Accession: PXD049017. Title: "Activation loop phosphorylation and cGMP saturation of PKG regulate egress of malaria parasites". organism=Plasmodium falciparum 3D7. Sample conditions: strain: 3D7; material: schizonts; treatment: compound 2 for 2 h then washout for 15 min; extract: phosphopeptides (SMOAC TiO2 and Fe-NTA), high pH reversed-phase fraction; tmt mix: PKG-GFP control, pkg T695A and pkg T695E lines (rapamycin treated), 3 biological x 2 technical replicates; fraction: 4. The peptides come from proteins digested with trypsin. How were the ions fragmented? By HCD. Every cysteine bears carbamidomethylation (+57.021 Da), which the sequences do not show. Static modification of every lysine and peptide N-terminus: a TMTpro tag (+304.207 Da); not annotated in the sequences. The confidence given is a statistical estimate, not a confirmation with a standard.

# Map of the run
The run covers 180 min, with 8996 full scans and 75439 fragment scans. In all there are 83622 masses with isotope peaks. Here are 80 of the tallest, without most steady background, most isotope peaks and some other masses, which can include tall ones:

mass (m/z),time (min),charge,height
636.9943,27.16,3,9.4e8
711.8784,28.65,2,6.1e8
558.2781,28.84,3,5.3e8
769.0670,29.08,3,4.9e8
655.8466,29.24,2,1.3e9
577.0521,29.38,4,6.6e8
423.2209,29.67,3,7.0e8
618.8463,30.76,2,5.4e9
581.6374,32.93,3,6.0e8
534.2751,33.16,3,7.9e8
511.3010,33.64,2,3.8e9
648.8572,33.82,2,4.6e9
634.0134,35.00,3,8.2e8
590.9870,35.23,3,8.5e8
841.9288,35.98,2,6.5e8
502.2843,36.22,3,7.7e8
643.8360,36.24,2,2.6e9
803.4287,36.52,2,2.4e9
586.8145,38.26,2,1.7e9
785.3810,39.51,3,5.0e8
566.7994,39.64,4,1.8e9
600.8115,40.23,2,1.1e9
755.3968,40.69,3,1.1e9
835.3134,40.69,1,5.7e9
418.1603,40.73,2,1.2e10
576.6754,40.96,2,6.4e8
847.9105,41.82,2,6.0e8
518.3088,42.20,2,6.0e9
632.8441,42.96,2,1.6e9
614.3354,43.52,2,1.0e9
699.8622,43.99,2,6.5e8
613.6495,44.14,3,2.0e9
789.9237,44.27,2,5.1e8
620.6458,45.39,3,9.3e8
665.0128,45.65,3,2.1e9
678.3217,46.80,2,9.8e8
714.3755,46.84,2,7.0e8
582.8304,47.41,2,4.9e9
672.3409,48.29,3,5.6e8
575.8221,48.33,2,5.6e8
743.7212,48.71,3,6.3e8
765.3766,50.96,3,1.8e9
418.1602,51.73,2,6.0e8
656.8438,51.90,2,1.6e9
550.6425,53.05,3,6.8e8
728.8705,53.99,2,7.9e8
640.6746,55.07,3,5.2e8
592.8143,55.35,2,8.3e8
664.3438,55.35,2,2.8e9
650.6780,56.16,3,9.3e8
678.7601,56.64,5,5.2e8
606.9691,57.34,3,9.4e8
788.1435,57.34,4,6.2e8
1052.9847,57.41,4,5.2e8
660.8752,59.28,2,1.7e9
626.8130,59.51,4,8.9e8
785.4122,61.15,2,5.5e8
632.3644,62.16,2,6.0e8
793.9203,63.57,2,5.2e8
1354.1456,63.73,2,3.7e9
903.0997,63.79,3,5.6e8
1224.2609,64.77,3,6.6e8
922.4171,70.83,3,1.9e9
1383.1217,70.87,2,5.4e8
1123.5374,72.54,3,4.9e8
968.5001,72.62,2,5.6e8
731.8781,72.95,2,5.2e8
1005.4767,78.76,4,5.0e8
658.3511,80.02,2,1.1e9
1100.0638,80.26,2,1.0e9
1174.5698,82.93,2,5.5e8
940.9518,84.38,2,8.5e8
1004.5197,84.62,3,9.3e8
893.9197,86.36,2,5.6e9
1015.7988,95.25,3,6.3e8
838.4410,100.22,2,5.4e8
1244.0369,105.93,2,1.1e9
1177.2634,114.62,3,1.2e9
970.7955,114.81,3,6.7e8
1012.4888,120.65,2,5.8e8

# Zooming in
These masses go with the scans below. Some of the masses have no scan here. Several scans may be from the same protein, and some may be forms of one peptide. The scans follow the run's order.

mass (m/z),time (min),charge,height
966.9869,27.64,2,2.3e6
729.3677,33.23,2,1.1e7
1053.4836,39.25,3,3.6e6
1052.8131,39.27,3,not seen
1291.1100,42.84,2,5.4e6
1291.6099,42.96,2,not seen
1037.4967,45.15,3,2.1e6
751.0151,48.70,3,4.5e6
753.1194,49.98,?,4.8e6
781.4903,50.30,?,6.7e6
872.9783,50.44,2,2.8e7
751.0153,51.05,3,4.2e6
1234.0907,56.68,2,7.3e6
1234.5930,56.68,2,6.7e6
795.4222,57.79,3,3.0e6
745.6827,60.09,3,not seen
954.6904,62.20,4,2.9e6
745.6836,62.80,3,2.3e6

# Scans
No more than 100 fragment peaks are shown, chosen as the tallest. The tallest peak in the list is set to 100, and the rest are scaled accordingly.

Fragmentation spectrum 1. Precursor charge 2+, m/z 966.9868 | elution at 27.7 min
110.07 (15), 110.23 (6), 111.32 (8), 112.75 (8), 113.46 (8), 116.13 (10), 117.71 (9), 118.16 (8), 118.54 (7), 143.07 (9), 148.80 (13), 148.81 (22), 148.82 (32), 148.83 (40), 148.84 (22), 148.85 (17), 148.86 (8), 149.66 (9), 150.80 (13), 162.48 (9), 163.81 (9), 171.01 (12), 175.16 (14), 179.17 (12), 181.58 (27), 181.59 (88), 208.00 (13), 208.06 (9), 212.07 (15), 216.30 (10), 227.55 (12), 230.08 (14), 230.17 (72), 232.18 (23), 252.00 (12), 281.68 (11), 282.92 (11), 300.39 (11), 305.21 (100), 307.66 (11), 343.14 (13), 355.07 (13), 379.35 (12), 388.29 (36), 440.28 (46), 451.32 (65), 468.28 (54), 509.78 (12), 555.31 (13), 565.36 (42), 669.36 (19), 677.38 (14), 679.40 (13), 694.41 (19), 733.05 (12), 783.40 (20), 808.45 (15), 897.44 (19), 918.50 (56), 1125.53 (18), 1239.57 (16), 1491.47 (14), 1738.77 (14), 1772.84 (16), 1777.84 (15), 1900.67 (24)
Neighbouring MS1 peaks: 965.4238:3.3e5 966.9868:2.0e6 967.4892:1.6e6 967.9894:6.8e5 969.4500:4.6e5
Fragment matches:
mz,ion
451.32,y1
565.36,y2
694.41,y3
808.45,y4
468.28,b1
555.31,b2
669.36,b3
783.40,b4
897.44,b5
1125.53,b7
1239.57,b8
677.38,y3-NH3
440.28,a1
343.14,internal-NNN
305.21,whole tag
Proposed sequence: YSNNNNNNENK
Conf.: 99%
Protein: PHAX domain-containing protein, putative (PF3D7_1021900, Q8IJI4)

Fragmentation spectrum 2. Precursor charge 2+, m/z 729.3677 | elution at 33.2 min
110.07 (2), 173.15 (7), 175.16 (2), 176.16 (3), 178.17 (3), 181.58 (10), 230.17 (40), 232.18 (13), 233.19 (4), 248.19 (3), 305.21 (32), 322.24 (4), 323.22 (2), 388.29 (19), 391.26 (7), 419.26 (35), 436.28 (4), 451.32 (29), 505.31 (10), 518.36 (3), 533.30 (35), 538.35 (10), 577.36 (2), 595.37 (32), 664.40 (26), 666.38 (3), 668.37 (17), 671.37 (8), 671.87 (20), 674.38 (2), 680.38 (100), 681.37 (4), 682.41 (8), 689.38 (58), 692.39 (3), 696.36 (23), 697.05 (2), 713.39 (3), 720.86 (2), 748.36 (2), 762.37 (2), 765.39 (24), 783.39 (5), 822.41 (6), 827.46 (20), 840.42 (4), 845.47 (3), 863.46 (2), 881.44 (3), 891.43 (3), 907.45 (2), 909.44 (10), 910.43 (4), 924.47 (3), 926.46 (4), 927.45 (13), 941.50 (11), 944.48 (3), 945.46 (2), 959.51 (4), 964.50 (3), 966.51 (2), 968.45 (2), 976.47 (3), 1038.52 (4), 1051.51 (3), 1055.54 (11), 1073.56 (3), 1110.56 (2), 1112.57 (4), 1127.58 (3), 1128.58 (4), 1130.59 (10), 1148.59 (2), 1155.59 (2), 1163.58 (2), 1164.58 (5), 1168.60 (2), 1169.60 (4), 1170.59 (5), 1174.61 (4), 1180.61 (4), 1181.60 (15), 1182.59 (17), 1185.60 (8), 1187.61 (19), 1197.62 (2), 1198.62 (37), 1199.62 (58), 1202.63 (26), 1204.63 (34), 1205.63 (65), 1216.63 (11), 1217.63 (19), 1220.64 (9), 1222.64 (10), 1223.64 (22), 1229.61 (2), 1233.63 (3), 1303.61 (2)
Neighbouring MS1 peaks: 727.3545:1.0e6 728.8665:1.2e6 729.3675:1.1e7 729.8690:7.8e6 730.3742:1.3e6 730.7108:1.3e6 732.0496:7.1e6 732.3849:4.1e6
Fragment matches:
mz,ion
451.32,y1
538.35,y2
595.37,y3
762.37,y4
419.26,b1
533.30,b2
696.36,b3
577.36,y3-H2O
664.40,y4-H3PO4
827.46,y5-H3PO4
941.50,y6-H3PO4
765.39,b4-H3PO4
822.41,b5-H3PO4
909.44,b6-H3PO4
391.26,a1
505.31,a2
668.37,a3
680.38,p-H3PO4++
720.86,p-NH3++
305.21,whole tag
Proposed sequence: NNYS[Phospho]GSK
Conf.: 95%
Protein: PHAX domain-containing protein, putative (PF3D7_1021900, Q8IJI4)

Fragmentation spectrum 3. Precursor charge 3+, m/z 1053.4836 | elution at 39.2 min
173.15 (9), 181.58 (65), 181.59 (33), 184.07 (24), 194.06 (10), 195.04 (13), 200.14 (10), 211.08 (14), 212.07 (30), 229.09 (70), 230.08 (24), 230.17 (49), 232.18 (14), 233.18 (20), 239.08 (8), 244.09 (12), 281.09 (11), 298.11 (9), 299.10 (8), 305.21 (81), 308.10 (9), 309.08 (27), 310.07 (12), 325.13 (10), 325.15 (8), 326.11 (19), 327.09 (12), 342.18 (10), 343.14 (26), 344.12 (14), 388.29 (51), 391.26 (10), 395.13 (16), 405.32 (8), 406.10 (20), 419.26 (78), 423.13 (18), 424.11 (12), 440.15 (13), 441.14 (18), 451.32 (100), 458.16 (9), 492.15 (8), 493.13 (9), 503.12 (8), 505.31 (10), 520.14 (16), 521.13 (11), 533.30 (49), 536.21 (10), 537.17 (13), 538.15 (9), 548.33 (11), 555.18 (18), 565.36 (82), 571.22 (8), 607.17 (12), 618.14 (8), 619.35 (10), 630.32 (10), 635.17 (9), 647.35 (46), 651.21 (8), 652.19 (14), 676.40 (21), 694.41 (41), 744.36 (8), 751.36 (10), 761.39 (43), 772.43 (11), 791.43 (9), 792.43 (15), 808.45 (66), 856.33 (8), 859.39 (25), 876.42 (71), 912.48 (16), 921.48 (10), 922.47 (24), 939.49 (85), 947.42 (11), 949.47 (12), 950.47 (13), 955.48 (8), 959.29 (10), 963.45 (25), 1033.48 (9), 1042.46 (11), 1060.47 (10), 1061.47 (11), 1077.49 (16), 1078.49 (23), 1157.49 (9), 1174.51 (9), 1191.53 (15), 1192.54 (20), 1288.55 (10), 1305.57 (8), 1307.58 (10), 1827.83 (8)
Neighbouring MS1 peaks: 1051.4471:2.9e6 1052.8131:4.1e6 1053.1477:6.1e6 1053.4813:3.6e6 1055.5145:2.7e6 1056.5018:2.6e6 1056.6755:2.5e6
Fragment matches:
mz,ion
451.32,y1
565.36,y2
694.41,y3
808.45,y4
939.49,y5
419.26,b1
533.30,b2
647.35,b3
761.39,b4
876.42,b5
963.45,b6
1077.49,b7
1191.53,b8
1305.57,b9
548.33,y2-NH3
676.40,y3-H2O
791.43,y4-NH3
921.48,y5-H2O
922.47,y5-NH3
630.32,b3-NH3
744.36,b4-NH3
859.39,b5-NH3
1060.47,b7-NH3
1174.51,b8-NH3
1288.55,b9-NH3
391.26,a1
505.31,a2
619.35,a3
229.09,internal-NN
230.08,internal-ND
244.09,internal-NE
342.18,internal-NNI
343.14,internal-NNN
344.12,internal-NND
458.16,internal-NNND
305.21,whole tag
792.43,y4-NH3 isotope
1061.47,b7-NH3 isotope
1078.49,b7 isotope
1192.54,b8 isotope
Proposed sequence: NNNNDSNNNNDNNNNNIMNENK isolated at M+2
Conf.: 90%
Protein: PHAX domain-containing protein, putative (PF3D7_1021900, Q8IJI4)

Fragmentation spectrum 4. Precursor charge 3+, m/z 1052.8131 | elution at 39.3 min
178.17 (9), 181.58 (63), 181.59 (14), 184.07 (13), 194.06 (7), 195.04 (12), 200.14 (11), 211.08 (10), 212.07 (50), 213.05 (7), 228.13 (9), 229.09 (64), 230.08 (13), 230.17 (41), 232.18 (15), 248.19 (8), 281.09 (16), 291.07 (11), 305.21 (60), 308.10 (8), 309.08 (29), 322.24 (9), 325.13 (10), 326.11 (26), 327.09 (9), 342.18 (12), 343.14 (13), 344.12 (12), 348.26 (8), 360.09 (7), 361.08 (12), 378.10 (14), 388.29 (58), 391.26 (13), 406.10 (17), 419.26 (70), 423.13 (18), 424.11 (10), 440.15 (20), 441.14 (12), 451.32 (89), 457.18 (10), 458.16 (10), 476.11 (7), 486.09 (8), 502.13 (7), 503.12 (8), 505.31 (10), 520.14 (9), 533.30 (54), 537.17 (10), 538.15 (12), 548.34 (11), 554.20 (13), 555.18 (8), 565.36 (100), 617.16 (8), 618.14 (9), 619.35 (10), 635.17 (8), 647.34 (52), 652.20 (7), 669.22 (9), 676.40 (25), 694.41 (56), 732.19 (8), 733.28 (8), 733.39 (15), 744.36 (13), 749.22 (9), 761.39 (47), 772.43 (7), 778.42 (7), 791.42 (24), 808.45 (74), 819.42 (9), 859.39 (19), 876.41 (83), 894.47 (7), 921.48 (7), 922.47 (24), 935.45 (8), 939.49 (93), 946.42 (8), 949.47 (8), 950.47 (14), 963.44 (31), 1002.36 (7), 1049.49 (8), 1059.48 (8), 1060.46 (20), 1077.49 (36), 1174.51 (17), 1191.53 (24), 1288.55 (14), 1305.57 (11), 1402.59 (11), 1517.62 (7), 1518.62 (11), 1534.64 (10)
Fragment matches:
mz,ion
451.32,y1
565.36,y2
694.41,y3
808.45,y4
939.49,y5
419.26,b1
533.30,b2
647.34,b3
761.39,b4
876.41,b5
963.44,b6
1077.49,b7
1191.53,b8
1305.57,b9
1534.64,b11
548.34,y2-NH3
676.40,y3-H2O
791.42,y4-NH3
921.48,y5-H2O
922.47,y5-NH3
744.36,b4-NH3
859.39,b5-NH3
946.42,b6-NH3
1059.48,b7-H2O
1060.46,b7-NH3
1174.51,b8-NH3
1288.55,b9-NH3
1402.59,b10-NH3
1517.62,b11-NH3
391.26,a1
505.31,a2
619.35,a3
733.39,a4
935.45,a6
1049.49,a7
200.14,internal-NI-CO
228.13,internal-NI
229.09,internal-NN
230.08,internal-ND
342.18,internal-NNI
343.14,internal-NNN
344.12,internal-NND
457.18,internal-NNNN
458.16,internal-NNND
305.21,whole tag
1518.62,b11-NH3 isotope
Proposed sequence: NNNNDSNNNNDNNNNNIMNENK
Conf.: 99%
Protein: PHAX domain-containing protein, putative (PF3D7_1021900, Q8IJI4)

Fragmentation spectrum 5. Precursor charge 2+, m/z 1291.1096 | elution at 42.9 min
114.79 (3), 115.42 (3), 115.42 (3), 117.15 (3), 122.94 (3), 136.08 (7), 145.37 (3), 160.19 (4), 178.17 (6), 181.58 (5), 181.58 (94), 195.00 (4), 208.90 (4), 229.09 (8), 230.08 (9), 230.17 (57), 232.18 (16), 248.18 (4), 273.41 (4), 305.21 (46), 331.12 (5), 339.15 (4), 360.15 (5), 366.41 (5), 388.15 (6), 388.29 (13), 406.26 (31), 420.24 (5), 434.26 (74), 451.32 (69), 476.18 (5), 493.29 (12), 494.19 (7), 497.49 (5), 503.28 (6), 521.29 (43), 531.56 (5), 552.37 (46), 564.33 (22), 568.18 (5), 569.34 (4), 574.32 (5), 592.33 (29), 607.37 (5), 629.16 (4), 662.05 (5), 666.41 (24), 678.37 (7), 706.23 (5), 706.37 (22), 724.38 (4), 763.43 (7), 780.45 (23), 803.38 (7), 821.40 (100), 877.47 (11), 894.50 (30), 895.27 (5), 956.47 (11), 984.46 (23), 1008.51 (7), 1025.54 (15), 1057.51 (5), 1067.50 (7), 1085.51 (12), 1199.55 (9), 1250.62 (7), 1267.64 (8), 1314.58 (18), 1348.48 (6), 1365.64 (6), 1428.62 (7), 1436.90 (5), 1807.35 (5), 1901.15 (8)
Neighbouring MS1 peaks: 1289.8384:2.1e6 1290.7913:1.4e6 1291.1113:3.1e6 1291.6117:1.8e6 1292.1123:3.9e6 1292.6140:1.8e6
Fragment matches:
mz,ion
451.32,y1
552.37,y2
666.41,y3
780.45,y4
894.50,y5
1025.54,y6
1267.64,y8
434.26,b1
521.29,b2
592.33,b3
706.37,b4
821.40,b5
984.46,b6
1085.51,b7
1199.55,b8
1314.58,b9
1428.62,b10
763.43,y4-NH3
877.47,y5-NH3
1008.51,y6-NH3
1250.62,y8-NH3
1365.64,y9-NH3
503.28,b2-H2O
574.32,b3-H2O
803.38,b5-H2O
1067.50,b7-H2O
406.26,a1
493.29,a2
564.33,a3
678.37,a4
956.47,a6
1057.51,a7
229.09,internal-NN
230.08,internal-ND
331.12,internal-TND
388.15,internal-SAND
494.19,internal-NDYT
136.08,imm Y
305.21,whole tag
Proposed sequence: ESANDYTNDNQMNNNTK
Conf.: 99%
Protein: PHAX domain-containing protein, putative (PF3D7_1021900, Q8IJI4)

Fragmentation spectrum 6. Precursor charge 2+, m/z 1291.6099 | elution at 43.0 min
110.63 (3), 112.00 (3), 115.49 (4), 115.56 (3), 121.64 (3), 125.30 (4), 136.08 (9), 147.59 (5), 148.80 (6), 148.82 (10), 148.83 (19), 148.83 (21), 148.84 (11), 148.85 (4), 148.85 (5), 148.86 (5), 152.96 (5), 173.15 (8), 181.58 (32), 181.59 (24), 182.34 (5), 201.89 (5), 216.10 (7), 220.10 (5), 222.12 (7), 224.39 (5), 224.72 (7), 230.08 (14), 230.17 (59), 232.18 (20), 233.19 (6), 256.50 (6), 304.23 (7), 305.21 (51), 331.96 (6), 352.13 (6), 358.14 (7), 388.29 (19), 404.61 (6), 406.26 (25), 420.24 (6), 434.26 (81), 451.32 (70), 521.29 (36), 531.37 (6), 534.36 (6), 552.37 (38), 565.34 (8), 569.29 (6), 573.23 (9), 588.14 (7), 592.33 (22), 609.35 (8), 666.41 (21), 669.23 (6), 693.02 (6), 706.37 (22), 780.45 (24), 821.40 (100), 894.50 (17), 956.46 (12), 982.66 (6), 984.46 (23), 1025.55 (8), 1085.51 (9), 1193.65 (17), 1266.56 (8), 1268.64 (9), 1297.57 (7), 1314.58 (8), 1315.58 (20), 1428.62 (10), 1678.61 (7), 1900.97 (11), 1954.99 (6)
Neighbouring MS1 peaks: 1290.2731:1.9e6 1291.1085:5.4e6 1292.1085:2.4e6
Fragment matches:
mz,ion
451.32,y1
552.37,y2
666.41,y3
780.45,y4
894.50,y5
1025.55,y6
434.26,b1
521.29,b2
592.33,b3
706.37,b4
821.40,b5
984.46,b6
1085.51,b7
1314.58,b9
1428.62,b10
534.36,y2-H2O
406.26,a1
956.46,a6
216.10,internal-TN
230.08,internal-ND
358.14,internal-DNQ
136.08,imm Y
305.21,whole tag
1315.58,b9 isotope
Proposed sequence: ESANDYTNDNQMNNNTK isolated at M+1
Conf.: 95%
Protein: PHAX domain-containing protein, putative (PF3D7_1021900, Q8IJI4)

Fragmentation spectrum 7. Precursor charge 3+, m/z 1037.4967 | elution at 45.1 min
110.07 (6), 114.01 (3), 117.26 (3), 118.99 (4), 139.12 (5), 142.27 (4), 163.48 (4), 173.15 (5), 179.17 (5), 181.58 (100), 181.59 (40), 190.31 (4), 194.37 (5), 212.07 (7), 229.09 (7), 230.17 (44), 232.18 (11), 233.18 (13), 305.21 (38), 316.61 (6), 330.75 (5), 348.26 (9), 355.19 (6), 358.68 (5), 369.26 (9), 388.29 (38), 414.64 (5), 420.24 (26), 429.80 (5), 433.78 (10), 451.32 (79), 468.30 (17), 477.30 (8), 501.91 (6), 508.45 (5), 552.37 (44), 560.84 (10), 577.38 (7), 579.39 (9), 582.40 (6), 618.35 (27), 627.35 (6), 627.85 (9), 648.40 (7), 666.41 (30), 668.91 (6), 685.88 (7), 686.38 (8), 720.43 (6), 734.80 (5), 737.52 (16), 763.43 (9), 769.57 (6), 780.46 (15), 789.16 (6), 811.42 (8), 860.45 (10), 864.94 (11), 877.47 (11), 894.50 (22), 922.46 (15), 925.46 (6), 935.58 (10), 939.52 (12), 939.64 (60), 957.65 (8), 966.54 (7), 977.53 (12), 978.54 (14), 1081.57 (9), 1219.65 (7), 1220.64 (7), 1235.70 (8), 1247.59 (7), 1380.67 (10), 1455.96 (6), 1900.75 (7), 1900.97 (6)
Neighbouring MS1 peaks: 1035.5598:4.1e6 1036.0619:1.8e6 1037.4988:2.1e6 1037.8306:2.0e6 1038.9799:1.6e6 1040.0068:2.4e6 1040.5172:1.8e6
Fragment matches:
mz,ion
451.32,y1
552.37,y2
666.41,y3
780.46,y4
894.50,y5
737.52,b1
369.26,b1++
433.78,b2++
648.40,y3-H2O
763.43,y4-NH3
877.47,y5-NH3
977.53,y6-CH4SO
935.58,b3-H3PO4
468.30,b3-H3PO4++
560.84,b5-H3PO4++
1235.70,b6-H3PO4
618.35,b6-H3PO4++
864.94,b10-H3PO4++
305.21,whole tag
978.54,y6-CH4SO isotope
Proposed sequence: KES[Phospho]ANDYTNDNQM[Oxidation]NNNTK isolated at M+1
Conf.: 98%
Protein: PHAX domain-containing protein, putative (PF3D7_1021900, Q8IJI4)

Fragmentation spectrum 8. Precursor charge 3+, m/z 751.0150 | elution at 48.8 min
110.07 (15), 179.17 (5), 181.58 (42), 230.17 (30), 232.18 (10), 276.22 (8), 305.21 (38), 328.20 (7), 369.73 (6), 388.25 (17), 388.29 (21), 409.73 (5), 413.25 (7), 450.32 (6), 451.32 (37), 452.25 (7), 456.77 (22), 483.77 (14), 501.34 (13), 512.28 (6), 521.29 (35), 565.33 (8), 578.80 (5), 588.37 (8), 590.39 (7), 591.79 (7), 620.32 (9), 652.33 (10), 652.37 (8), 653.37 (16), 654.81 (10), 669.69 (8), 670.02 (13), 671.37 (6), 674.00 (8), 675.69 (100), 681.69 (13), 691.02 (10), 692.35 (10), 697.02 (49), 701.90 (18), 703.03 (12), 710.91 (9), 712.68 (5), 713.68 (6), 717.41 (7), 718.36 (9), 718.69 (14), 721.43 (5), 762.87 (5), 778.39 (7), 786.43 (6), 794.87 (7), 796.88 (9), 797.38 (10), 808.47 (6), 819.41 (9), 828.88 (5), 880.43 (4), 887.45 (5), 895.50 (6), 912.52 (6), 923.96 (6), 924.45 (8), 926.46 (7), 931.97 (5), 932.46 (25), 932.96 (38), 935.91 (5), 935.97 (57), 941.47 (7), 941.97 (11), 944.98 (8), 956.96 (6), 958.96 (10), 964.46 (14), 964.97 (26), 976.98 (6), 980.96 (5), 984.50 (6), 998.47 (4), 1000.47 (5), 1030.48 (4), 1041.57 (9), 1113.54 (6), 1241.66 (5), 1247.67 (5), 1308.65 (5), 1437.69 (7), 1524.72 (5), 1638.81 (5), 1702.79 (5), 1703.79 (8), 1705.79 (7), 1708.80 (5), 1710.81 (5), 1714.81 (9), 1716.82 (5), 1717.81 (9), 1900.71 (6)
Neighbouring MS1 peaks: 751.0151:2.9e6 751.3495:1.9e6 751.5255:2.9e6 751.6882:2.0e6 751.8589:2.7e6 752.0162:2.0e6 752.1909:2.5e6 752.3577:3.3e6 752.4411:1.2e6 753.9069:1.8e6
Fragment matches:
mz,ion
451.32,y1
369.73,y3++
413.25,y4++
912.52,y5
456.77,y5++
1041.57,y6
521.29,y6++
578.80,y7++
452.25,b1
565.33,b2
652.37,b3
590.39,y2-NH3
721.43,y3-NH3
808.47,y4-NH3
895.50,y5-NH3
512.28,y6-H2O++
794.87,y11-H3PO4++
501.34,b2-CH4SO
588.37,b3-CH4SO
717.41,b4-CH4SO
718.36,p-H3PO4+++
305.21,whole tag
718.69,p-H3PO4+++ isotope
Proposed sequence: M[Oxidation]LSES[Phospho]M[Oxidation]DESSMRK
Conf.: 90%
Other contenders: M[Oxidation]LS[Phospho]ESM[Oxidation]DESSMRK (confidence 5%)
The peaks do not settle the modification site.
Protein: PHAX domain-containing protein, putative (PF3D7_1021900, Q8IJI4)

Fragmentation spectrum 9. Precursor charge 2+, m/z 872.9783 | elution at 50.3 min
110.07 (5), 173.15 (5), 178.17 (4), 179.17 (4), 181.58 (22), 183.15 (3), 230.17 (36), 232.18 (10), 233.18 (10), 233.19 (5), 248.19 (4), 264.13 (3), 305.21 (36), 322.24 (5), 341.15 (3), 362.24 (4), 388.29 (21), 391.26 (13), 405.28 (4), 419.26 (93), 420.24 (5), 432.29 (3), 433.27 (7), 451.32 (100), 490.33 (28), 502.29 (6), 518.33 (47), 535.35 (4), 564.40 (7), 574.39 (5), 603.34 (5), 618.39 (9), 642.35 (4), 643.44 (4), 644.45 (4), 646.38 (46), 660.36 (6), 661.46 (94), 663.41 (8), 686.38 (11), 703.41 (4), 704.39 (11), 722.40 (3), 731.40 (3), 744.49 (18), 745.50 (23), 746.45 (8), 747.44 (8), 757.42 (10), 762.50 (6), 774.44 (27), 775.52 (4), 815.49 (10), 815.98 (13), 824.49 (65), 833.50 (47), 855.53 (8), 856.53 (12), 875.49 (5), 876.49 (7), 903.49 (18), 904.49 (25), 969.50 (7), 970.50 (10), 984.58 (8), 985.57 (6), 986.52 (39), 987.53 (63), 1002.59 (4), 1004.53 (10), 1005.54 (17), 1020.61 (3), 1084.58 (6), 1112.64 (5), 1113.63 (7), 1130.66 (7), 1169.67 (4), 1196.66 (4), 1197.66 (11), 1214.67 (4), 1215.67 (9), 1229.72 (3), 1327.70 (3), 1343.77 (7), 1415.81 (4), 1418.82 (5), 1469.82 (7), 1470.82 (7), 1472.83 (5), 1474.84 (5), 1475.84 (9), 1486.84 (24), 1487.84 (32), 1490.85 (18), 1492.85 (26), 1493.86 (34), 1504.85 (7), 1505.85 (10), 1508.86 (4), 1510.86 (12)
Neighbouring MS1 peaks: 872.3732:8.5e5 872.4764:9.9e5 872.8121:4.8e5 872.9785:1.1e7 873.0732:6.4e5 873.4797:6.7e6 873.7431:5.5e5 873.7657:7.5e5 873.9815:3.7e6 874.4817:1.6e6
Fragment matches:
mz,ion
451.32,y1
564.40,y2
661.46,y3
419.26,b1
518.33,b2
646.38,b3
774.44,b4
903.49,b5
643.44,y3-H2O
744.49,y4-H3PO4
757.42,b4-NH3
986.52,b6-H3PO4
1196.66,b8-H3PO4
391.26,a1
490.33,a2
618.39,a3
746.45,a4
875.49,a5
305.21,whole tag
Proposed sequence: NVQQET[Phospho]PIK
Conf.: 99%
Protein: PHAX domain-containing protein, putative (PF3D7_1021900, Q8IJI4)

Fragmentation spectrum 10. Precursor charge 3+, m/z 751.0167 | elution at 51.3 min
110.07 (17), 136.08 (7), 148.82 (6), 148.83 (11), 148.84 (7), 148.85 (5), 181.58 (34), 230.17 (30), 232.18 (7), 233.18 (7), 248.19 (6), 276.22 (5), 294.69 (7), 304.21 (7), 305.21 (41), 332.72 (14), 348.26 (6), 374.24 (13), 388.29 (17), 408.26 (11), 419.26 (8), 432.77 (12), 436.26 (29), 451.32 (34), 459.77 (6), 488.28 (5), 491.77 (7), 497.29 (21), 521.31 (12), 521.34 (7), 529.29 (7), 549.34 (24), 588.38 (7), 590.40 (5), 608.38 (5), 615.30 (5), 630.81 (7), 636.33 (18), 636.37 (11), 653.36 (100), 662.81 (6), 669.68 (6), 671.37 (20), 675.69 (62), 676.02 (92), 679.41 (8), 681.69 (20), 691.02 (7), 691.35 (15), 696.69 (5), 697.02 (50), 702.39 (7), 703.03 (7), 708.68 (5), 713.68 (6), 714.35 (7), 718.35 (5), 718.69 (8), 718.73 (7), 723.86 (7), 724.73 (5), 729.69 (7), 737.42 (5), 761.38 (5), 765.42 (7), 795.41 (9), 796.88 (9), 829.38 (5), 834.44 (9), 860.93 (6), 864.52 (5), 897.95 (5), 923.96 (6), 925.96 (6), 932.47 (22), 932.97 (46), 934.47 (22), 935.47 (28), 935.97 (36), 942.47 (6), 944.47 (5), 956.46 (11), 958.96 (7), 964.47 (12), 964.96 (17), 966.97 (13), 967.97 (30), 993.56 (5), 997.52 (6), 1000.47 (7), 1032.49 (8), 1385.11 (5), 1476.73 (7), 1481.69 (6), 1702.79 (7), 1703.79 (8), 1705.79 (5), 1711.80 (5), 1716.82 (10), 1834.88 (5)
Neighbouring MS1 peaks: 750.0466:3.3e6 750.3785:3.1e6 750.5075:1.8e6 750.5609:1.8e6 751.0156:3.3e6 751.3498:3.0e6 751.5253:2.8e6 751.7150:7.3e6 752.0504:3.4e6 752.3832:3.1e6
Fragment matches:
mz,ion
451.32,y1
304.21,y2++
529.29,y6++
436.26,b1
549.34,b2
636.37,b3
765.42,b4
590.40,y2-NH3
993.56,y6-CH4SO
497.29,y6-CH4SO++
834.44,b5-H3PO4
408.26,a1
521.34,a2
608.38,a3
737.42,a4
718.35,p-H3PO4+++
729.69,p-CH4SO+++
305.21,whole tag
718.69,p-H3PO4+++ isotope
Proposed sequence: MLSES[Phospho]M[Oxidation]DESSM[Oxidation]RK
Conf.: 80%
Other contenders: MLSESM[Oxidation]DESS[Phospho]M[Oxidation]RK (confidence 5%); anything else (confidence 15%)
The peaks do not settle the modification site.
Protein: PHAX domain-containing protein, putative (PF3D7_1021900, Q8IJI4)

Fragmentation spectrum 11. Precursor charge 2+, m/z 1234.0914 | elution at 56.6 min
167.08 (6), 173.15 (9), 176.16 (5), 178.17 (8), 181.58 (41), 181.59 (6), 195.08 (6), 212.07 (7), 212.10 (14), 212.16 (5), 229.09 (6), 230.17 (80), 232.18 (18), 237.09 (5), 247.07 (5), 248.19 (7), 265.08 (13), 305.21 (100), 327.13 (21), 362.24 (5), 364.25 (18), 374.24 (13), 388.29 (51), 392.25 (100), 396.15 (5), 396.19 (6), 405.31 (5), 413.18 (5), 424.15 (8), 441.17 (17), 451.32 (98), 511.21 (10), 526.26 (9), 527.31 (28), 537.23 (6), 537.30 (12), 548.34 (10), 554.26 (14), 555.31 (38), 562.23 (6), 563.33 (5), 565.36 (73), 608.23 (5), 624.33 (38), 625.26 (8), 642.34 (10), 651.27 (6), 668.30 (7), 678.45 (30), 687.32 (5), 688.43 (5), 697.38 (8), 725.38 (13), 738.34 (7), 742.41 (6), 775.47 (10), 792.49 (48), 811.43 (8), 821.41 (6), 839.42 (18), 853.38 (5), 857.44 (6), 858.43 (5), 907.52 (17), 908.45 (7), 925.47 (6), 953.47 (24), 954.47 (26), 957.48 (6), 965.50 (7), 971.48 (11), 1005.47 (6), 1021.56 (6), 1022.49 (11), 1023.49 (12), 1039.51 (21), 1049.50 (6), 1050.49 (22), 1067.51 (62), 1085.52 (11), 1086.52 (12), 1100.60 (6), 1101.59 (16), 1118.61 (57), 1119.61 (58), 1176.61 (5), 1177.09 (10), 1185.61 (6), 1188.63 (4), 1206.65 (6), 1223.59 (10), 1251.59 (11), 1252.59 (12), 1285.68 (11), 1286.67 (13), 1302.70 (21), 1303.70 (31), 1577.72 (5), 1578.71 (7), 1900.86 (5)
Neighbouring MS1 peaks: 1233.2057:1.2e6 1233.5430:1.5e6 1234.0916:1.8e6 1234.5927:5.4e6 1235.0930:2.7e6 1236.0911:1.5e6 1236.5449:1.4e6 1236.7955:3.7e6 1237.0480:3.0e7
Fragment matches:
mz,ion
451.32,y1
565.36,y2
678.45,y3
792.49,y4
907.52,y5
1021.56,y6
1118.61,y7
1302.70,y9
392.25,b1
555.31,b2
642.34,b3
548.34,y2-NH3
775.47,y4-NH3
1100.60,y7-H2O
1101.59,y7-NH3
1188.63,y8-NH3
1285.68,y9-NH3
537.30,b2-H2O
624.33,b3-H2O
725.38,b4-H3PO4
839.42,b5-H3PO4
953.47,b6-H3PO4
1067.51,b7-H3PO4
1251.59,b9-H3PO4
1577.72,b12-H3PO4
364.25,a1
527.31,a2
212.10,internal-NP
229.09,internal-NN
327.13,internal-PND
396.19,internal-NPSP
413.18,internal-NNPS
441.17,internal-PNDN
511.21,internal-PSPND
554.26,internal-PNDNL
625.26,internal-PSPNDN
668.30,internal-PNDNLN
305.21,whole tag
954.47,b6-H3PO4 isotope
1119.61,y7 isotope
1252.59,b9-H3PO4 isotope
1286.67,y9-NH3 isotope
1303.70,y9 isotope
1578.71,b12-H3PO4 isotope
Proposed sequence: SYST[Phospho]NNNPSPNDNLNK
Conf.: 70%
Other contenders: SYSTNNNPS[Phospho]PNDNLNK (confidence 15%); SYS[Phospho]TNNNPSPNDNLNK (confidence 10%)
The peaks do not settle the modification site.
Protein: PHAX domain-containing protein, putative (PF3D7_1021900, Q8IJI4)

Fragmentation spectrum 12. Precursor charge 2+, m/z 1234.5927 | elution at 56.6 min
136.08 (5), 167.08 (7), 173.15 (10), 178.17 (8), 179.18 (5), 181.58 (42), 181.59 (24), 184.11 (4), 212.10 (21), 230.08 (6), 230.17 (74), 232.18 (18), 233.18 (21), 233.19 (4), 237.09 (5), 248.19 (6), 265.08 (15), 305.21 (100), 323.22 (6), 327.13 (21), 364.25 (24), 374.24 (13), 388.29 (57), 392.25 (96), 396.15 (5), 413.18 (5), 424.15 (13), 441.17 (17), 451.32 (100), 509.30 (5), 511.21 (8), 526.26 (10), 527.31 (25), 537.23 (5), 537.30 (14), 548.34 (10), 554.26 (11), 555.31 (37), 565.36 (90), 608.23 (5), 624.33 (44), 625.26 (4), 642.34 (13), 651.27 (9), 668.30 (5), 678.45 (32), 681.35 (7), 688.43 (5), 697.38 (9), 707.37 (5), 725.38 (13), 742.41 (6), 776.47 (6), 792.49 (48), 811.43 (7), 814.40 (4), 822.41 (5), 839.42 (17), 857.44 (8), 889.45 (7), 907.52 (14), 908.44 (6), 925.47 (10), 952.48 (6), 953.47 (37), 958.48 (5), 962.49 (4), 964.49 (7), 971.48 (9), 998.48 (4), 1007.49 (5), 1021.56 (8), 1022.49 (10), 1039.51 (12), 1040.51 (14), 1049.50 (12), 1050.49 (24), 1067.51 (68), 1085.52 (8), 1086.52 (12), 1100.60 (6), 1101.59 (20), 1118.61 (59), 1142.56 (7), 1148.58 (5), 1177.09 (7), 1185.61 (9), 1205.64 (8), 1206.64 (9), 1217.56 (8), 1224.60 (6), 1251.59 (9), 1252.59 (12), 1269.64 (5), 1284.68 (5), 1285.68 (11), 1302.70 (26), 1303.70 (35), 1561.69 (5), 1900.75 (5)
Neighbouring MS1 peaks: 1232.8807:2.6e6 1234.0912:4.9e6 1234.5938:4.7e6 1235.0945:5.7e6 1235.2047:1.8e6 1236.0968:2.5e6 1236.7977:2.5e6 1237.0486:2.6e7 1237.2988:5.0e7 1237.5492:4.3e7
Fragment matches:
mz,ion
451.32,y1
565.36,y2
678.45,y3
792.49,y4
907.52,y5
1021.56,y6
1118.61,y7
1205.64,y8
1302.70,y9
392.25,b1
555.31,b2
642.34,b3
548.34,y2-NH3
1100.60,y7-H2O
1101.59,y7-NH3
1284.68,y9-H2O
1285.68,y9-NH3
814.40,y12-NH3++
537.30,b2-H2O
624.33,b3-H2O
725.38,b4-H3PO4
839.42,b5-H3PO4
953.47,b6-H3PO4
1067.51,b7-H3PO4
1251.59,b9-H3PO4
364.25,a1
527.31,a2
184.11,internal-NP-CO
212.10,internal-NP
230.08,internal-ND
327.13,internal-PND
413.18,internal-NNPS
441.17,internal-PNDN
511.21,internal-PSPND
554.26,internal-PNDNL
625.26,internal-PSPNDN
668.30,internal-PNDNLN
136.08,imm Y
305.21,whole tag
1206.64,y8 isotope
1252.59,b9-H3PO4 isotope
1303.70,y9 isotope
Proposed sequence: SYST[Phospho]NNNPSPNDNLNK isolated at M+1
Conf.: 85%
Other contenders: SYS[Phospho]TNNNPSPNDNLNK isolated at M+1 (confidence 5%); SYSTNNNPS[Phospho]PNDNLNK isolated at M+1 (confidence 5%)
The peaks do not settle the modification site.
Protein: PHAX domain-containing protein, putative (PF3D7_1021900, Q8IJI4)

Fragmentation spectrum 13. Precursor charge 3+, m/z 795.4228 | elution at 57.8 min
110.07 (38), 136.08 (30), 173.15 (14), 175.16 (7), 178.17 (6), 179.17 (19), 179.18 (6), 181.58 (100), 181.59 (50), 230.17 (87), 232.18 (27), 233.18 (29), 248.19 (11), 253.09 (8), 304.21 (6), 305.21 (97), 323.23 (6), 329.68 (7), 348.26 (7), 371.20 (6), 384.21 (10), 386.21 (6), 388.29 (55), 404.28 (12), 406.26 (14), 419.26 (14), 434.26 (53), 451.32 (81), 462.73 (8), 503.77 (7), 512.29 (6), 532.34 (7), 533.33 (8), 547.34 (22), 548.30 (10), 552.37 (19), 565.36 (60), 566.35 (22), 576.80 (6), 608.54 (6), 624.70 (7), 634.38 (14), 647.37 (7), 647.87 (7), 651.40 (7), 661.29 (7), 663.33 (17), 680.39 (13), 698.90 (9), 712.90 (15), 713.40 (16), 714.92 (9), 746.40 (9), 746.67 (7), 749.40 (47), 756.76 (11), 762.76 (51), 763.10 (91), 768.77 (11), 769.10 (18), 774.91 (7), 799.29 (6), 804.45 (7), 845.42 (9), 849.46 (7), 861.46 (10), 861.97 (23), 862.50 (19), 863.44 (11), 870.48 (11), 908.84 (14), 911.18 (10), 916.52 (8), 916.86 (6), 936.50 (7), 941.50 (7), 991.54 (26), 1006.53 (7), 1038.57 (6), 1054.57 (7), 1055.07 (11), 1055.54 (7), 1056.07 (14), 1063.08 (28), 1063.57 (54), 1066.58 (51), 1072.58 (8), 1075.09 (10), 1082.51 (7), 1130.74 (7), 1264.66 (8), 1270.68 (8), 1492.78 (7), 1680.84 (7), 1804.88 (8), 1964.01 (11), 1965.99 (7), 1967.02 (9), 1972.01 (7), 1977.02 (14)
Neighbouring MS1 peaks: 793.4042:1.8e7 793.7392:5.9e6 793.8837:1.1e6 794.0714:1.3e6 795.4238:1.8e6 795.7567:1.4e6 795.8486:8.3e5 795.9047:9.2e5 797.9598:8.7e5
Fragment matches:
mz,ion
451.32,y1
565.36,y2
680.39,y3
434.26,b1
547.34,b2
634.38,b3
749.40,b4
863.44,b5
712.90,b7++
862.50,y5-H3PO4
991.54,y6-H3PO4
870.48,y10-H3PO4++
861.46,b10-H3PO4++
406.26,a1
762.76,p-H3PO4+++
305.21,whole tag
713.40,b7++ isotope
763.10,p-H3PO4+++ isotope
Proposed sequence: EISDNKEIS[Phospho]DNK
Conf.: 99%
Protein: PHAX domain-containing protein, putative (PF3D7_1021900, Q8IJI4)

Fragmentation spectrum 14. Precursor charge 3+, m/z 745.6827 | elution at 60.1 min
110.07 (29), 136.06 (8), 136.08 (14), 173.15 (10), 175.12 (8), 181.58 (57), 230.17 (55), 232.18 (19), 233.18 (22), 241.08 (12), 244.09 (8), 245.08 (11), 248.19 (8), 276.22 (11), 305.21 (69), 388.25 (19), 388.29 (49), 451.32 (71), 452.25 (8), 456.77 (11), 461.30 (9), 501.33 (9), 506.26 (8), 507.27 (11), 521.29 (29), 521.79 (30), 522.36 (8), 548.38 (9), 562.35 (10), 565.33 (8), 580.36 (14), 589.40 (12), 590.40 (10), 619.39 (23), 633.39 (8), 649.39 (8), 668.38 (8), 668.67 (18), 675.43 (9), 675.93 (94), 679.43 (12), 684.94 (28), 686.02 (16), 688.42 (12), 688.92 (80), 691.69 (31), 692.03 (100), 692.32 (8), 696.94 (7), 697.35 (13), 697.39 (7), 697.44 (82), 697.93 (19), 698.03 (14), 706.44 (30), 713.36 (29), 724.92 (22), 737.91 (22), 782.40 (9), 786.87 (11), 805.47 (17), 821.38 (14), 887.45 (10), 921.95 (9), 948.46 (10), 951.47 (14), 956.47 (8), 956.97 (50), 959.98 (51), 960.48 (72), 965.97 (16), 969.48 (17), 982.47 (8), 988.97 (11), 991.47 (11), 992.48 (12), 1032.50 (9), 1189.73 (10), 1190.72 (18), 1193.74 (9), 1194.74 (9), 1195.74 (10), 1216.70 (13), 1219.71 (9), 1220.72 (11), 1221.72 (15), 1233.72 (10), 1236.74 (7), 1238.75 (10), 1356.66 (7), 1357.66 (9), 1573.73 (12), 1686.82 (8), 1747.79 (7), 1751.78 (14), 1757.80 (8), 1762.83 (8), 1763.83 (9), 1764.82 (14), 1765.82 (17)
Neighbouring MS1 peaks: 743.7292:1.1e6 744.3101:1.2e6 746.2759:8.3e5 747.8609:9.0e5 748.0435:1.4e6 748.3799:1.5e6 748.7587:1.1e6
Fragment matches:
mz,ion
451.32,y1
456.77,y5++
521.29,y6++
452.25,b1
565.33,b2
590.40,y2-NH3
1356.66,y9-H3PO4
786.87,y11-H3PO4++
501.33,b2-CH4SO
305.21,whole tag
521.79,y6++ isotope
1357.66,y9-H3PO4 isotope
Proposed sequence: M[Oxidation]LSES[Phospho]MDESSMRK
Conf.: 50%
Other contenders: M[Oxidation]LS[Phospho]ESMDESSMRK (confidence 40%); anything else (confidence 10%)
The peaks do not settle the modification site.
Protein: PHAX domain-containing protein, putative (PF3D7_1021900, Q8IJI4)

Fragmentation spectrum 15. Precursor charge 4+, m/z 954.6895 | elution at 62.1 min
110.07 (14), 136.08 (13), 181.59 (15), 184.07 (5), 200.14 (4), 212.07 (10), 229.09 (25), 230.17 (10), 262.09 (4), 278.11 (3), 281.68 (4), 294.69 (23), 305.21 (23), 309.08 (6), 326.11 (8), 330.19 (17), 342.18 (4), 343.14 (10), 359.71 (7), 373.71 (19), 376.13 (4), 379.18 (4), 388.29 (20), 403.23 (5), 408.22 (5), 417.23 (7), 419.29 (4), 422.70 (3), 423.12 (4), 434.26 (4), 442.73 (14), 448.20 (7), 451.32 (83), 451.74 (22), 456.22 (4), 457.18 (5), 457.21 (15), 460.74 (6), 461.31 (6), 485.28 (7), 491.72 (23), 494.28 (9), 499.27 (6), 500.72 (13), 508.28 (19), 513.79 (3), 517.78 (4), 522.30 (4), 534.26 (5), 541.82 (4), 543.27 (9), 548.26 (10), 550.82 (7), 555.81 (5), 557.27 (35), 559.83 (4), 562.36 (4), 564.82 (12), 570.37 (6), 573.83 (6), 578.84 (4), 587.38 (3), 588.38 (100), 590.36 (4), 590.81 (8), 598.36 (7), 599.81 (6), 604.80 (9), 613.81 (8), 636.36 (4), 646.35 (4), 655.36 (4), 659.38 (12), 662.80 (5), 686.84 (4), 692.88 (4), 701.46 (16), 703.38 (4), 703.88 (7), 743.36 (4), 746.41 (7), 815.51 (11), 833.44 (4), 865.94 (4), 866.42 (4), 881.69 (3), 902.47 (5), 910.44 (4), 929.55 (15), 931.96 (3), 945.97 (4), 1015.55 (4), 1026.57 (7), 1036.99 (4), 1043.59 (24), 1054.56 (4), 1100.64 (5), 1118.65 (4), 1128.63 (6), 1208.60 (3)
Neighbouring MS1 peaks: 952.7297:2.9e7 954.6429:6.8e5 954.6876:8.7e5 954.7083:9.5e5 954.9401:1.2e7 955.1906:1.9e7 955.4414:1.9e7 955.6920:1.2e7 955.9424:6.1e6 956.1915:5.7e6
Fragment matches: nothing assigned
Proposed sequence: unknown

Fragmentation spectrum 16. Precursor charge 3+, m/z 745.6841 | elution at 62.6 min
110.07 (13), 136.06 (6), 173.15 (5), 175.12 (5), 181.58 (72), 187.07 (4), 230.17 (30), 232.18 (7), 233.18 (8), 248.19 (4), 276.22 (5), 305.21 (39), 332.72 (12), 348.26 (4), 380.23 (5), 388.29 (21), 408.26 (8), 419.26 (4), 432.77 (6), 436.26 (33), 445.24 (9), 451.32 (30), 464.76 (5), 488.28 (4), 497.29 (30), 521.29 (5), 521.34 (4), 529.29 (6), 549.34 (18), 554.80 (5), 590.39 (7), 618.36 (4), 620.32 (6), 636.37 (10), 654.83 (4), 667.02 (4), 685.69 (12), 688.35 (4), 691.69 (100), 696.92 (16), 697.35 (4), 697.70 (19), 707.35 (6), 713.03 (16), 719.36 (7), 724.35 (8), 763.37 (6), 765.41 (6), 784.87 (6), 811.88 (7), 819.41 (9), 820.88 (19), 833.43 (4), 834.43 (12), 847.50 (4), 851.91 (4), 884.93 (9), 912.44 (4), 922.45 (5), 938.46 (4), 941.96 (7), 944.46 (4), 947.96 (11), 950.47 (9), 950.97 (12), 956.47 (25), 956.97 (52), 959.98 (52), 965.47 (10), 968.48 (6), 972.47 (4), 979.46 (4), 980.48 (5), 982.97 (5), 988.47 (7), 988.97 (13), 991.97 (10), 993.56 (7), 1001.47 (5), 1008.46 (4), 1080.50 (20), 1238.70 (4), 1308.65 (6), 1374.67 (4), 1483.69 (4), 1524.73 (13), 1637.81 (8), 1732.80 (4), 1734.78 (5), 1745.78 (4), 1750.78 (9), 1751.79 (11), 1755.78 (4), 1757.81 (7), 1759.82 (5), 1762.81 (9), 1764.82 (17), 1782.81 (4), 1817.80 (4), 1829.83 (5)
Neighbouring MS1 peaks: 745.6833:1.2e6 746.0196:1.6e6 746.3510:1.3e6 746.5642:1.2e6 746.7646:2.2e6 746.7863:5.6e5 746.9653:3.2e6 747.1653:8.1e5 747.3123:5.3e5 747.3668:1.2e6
Compared with scan 8, this peptide measures about 15.99 Da lighter. The peaks in common include that scan's y1. Moved by the same mass: that scan's b1 to 436.26, b2 to 549.34, b3 to 636.37.
Fragment matches:
mz,ion
451.32,y1
464.76,y5++
529.29,y6++
436.26,b1
549.34,b2
636.37,b3
765.41,b4
590.39,y2-NH3
432.77,y5-CH4SO++
993.56,y6-CH4SO
497.29,y6-CH4SO++
618.36,b3-H2O
834.43,b5-H3PO4
965.47,b6-H3PO4
1080.50,b7-H3PO4
408.26,a1
521.34,a2
713.03,p-H3PO4+++
724.35,p-CH4SO+++
305.21,whole tag
Proposed sequence: MLSES[Phospho]MDESSM[Oxidation]RK
Conf.: 99%
Protein: PHAX domain-containing protein, putative (PF3D7_1021900, Q8IJI4)

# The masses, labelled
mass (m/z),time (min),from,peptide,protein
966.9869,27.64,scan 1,YSNNNNNNENK,"PHAX domain-containing protein, putative (Q8IJI4)"
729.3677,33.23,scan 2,NNYS[Phospho]GSK,"PHAX domain-containing protein, putative (Q8IJI4)"
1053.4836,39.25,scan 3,NNNNDSNNNNDNNNNNIMNENK isolated at M+2,"PHAX domain-containing protein, putative (Q8IJI4)"
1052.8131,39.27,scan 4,NNNNDSNNNNDNNNNNIMNENK,"PHAX domain-containing protein, putative (Q8IJI4)"
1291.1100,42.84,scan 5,ESANDYTNDNQMNNNTK,"PHAX domain-containing protein, putative (Q8IJI4)"
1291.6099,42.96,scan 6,ESANDYTNDNQMNNNTK isolated at M+1,"PHAX domain-containing protein, putative (Q8IJI4)"
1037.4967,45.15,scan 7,KES[Phospho]ANDYTNDNQM[Oxidation]NNNTK isolated at M+1,"PHAX domain-containing protein, putative (Q8IJI4)"
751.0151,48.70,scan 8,M[Oxidation]LSES[Phospho]M[Oxidation]DESSMRK (site uncertain),"PHAX domain-containing protein, putative (Q8IJI4)"
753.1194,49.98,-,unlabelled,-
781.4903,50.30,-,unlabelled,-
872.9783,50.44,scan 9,NVQQET[Phospho]PIK,"PHAX domain-containing protein, putative (Q8IJI4)"
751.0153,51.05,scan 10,MLSES[Phospho]M[Oxidation]DESSM[Oxidation]RK (site uncertain),"PHAX domain-containing protein, putative (Q8IJI4)"
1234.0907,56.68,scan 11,SYST[Phospho]NNNPSPNDNLNK (site uncertain),"PHAX domain-containing protein, putative (Q8IJI4)"
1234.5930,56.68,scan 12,SYST[Phospho]NNNPSPNDNLNK isolated at M+1 (site uncertain),"PHAX domain-containing protein, putative (Q8IJI4)"
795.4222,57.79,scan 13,EISDNKEIS[Phospho]DNK,"PHAX domain-containing protein, putative (Q8IJI4)"
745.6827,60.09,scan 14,M[Oxidation]LSES[Phospho]MDESSMRK (site uncertain),"PHAX domain-containing protein, putative (Q8IJI4)"
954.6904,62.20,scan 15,unlabelled,-
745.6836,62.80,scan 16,MLSES[Phospho]MDESSM[Oxidation]RK,"PHAX domain-containing protein, putative (Q8IJI4)"

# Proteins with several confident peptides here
- Scans 1, 2, 3, 4, 5, 6, 7, 8, 9, 10, 11, 12, 13, 14 and 16: 9 peptides of PHAX domain-containing protein, putative (PF3D7_1021900, Q8IJI4). These scans cover residues 274-291, 373-379, 563-578, 592-613, 1011-1019, 1272-1284, 1291-1302 and 1880-1890 of its 2290 residues.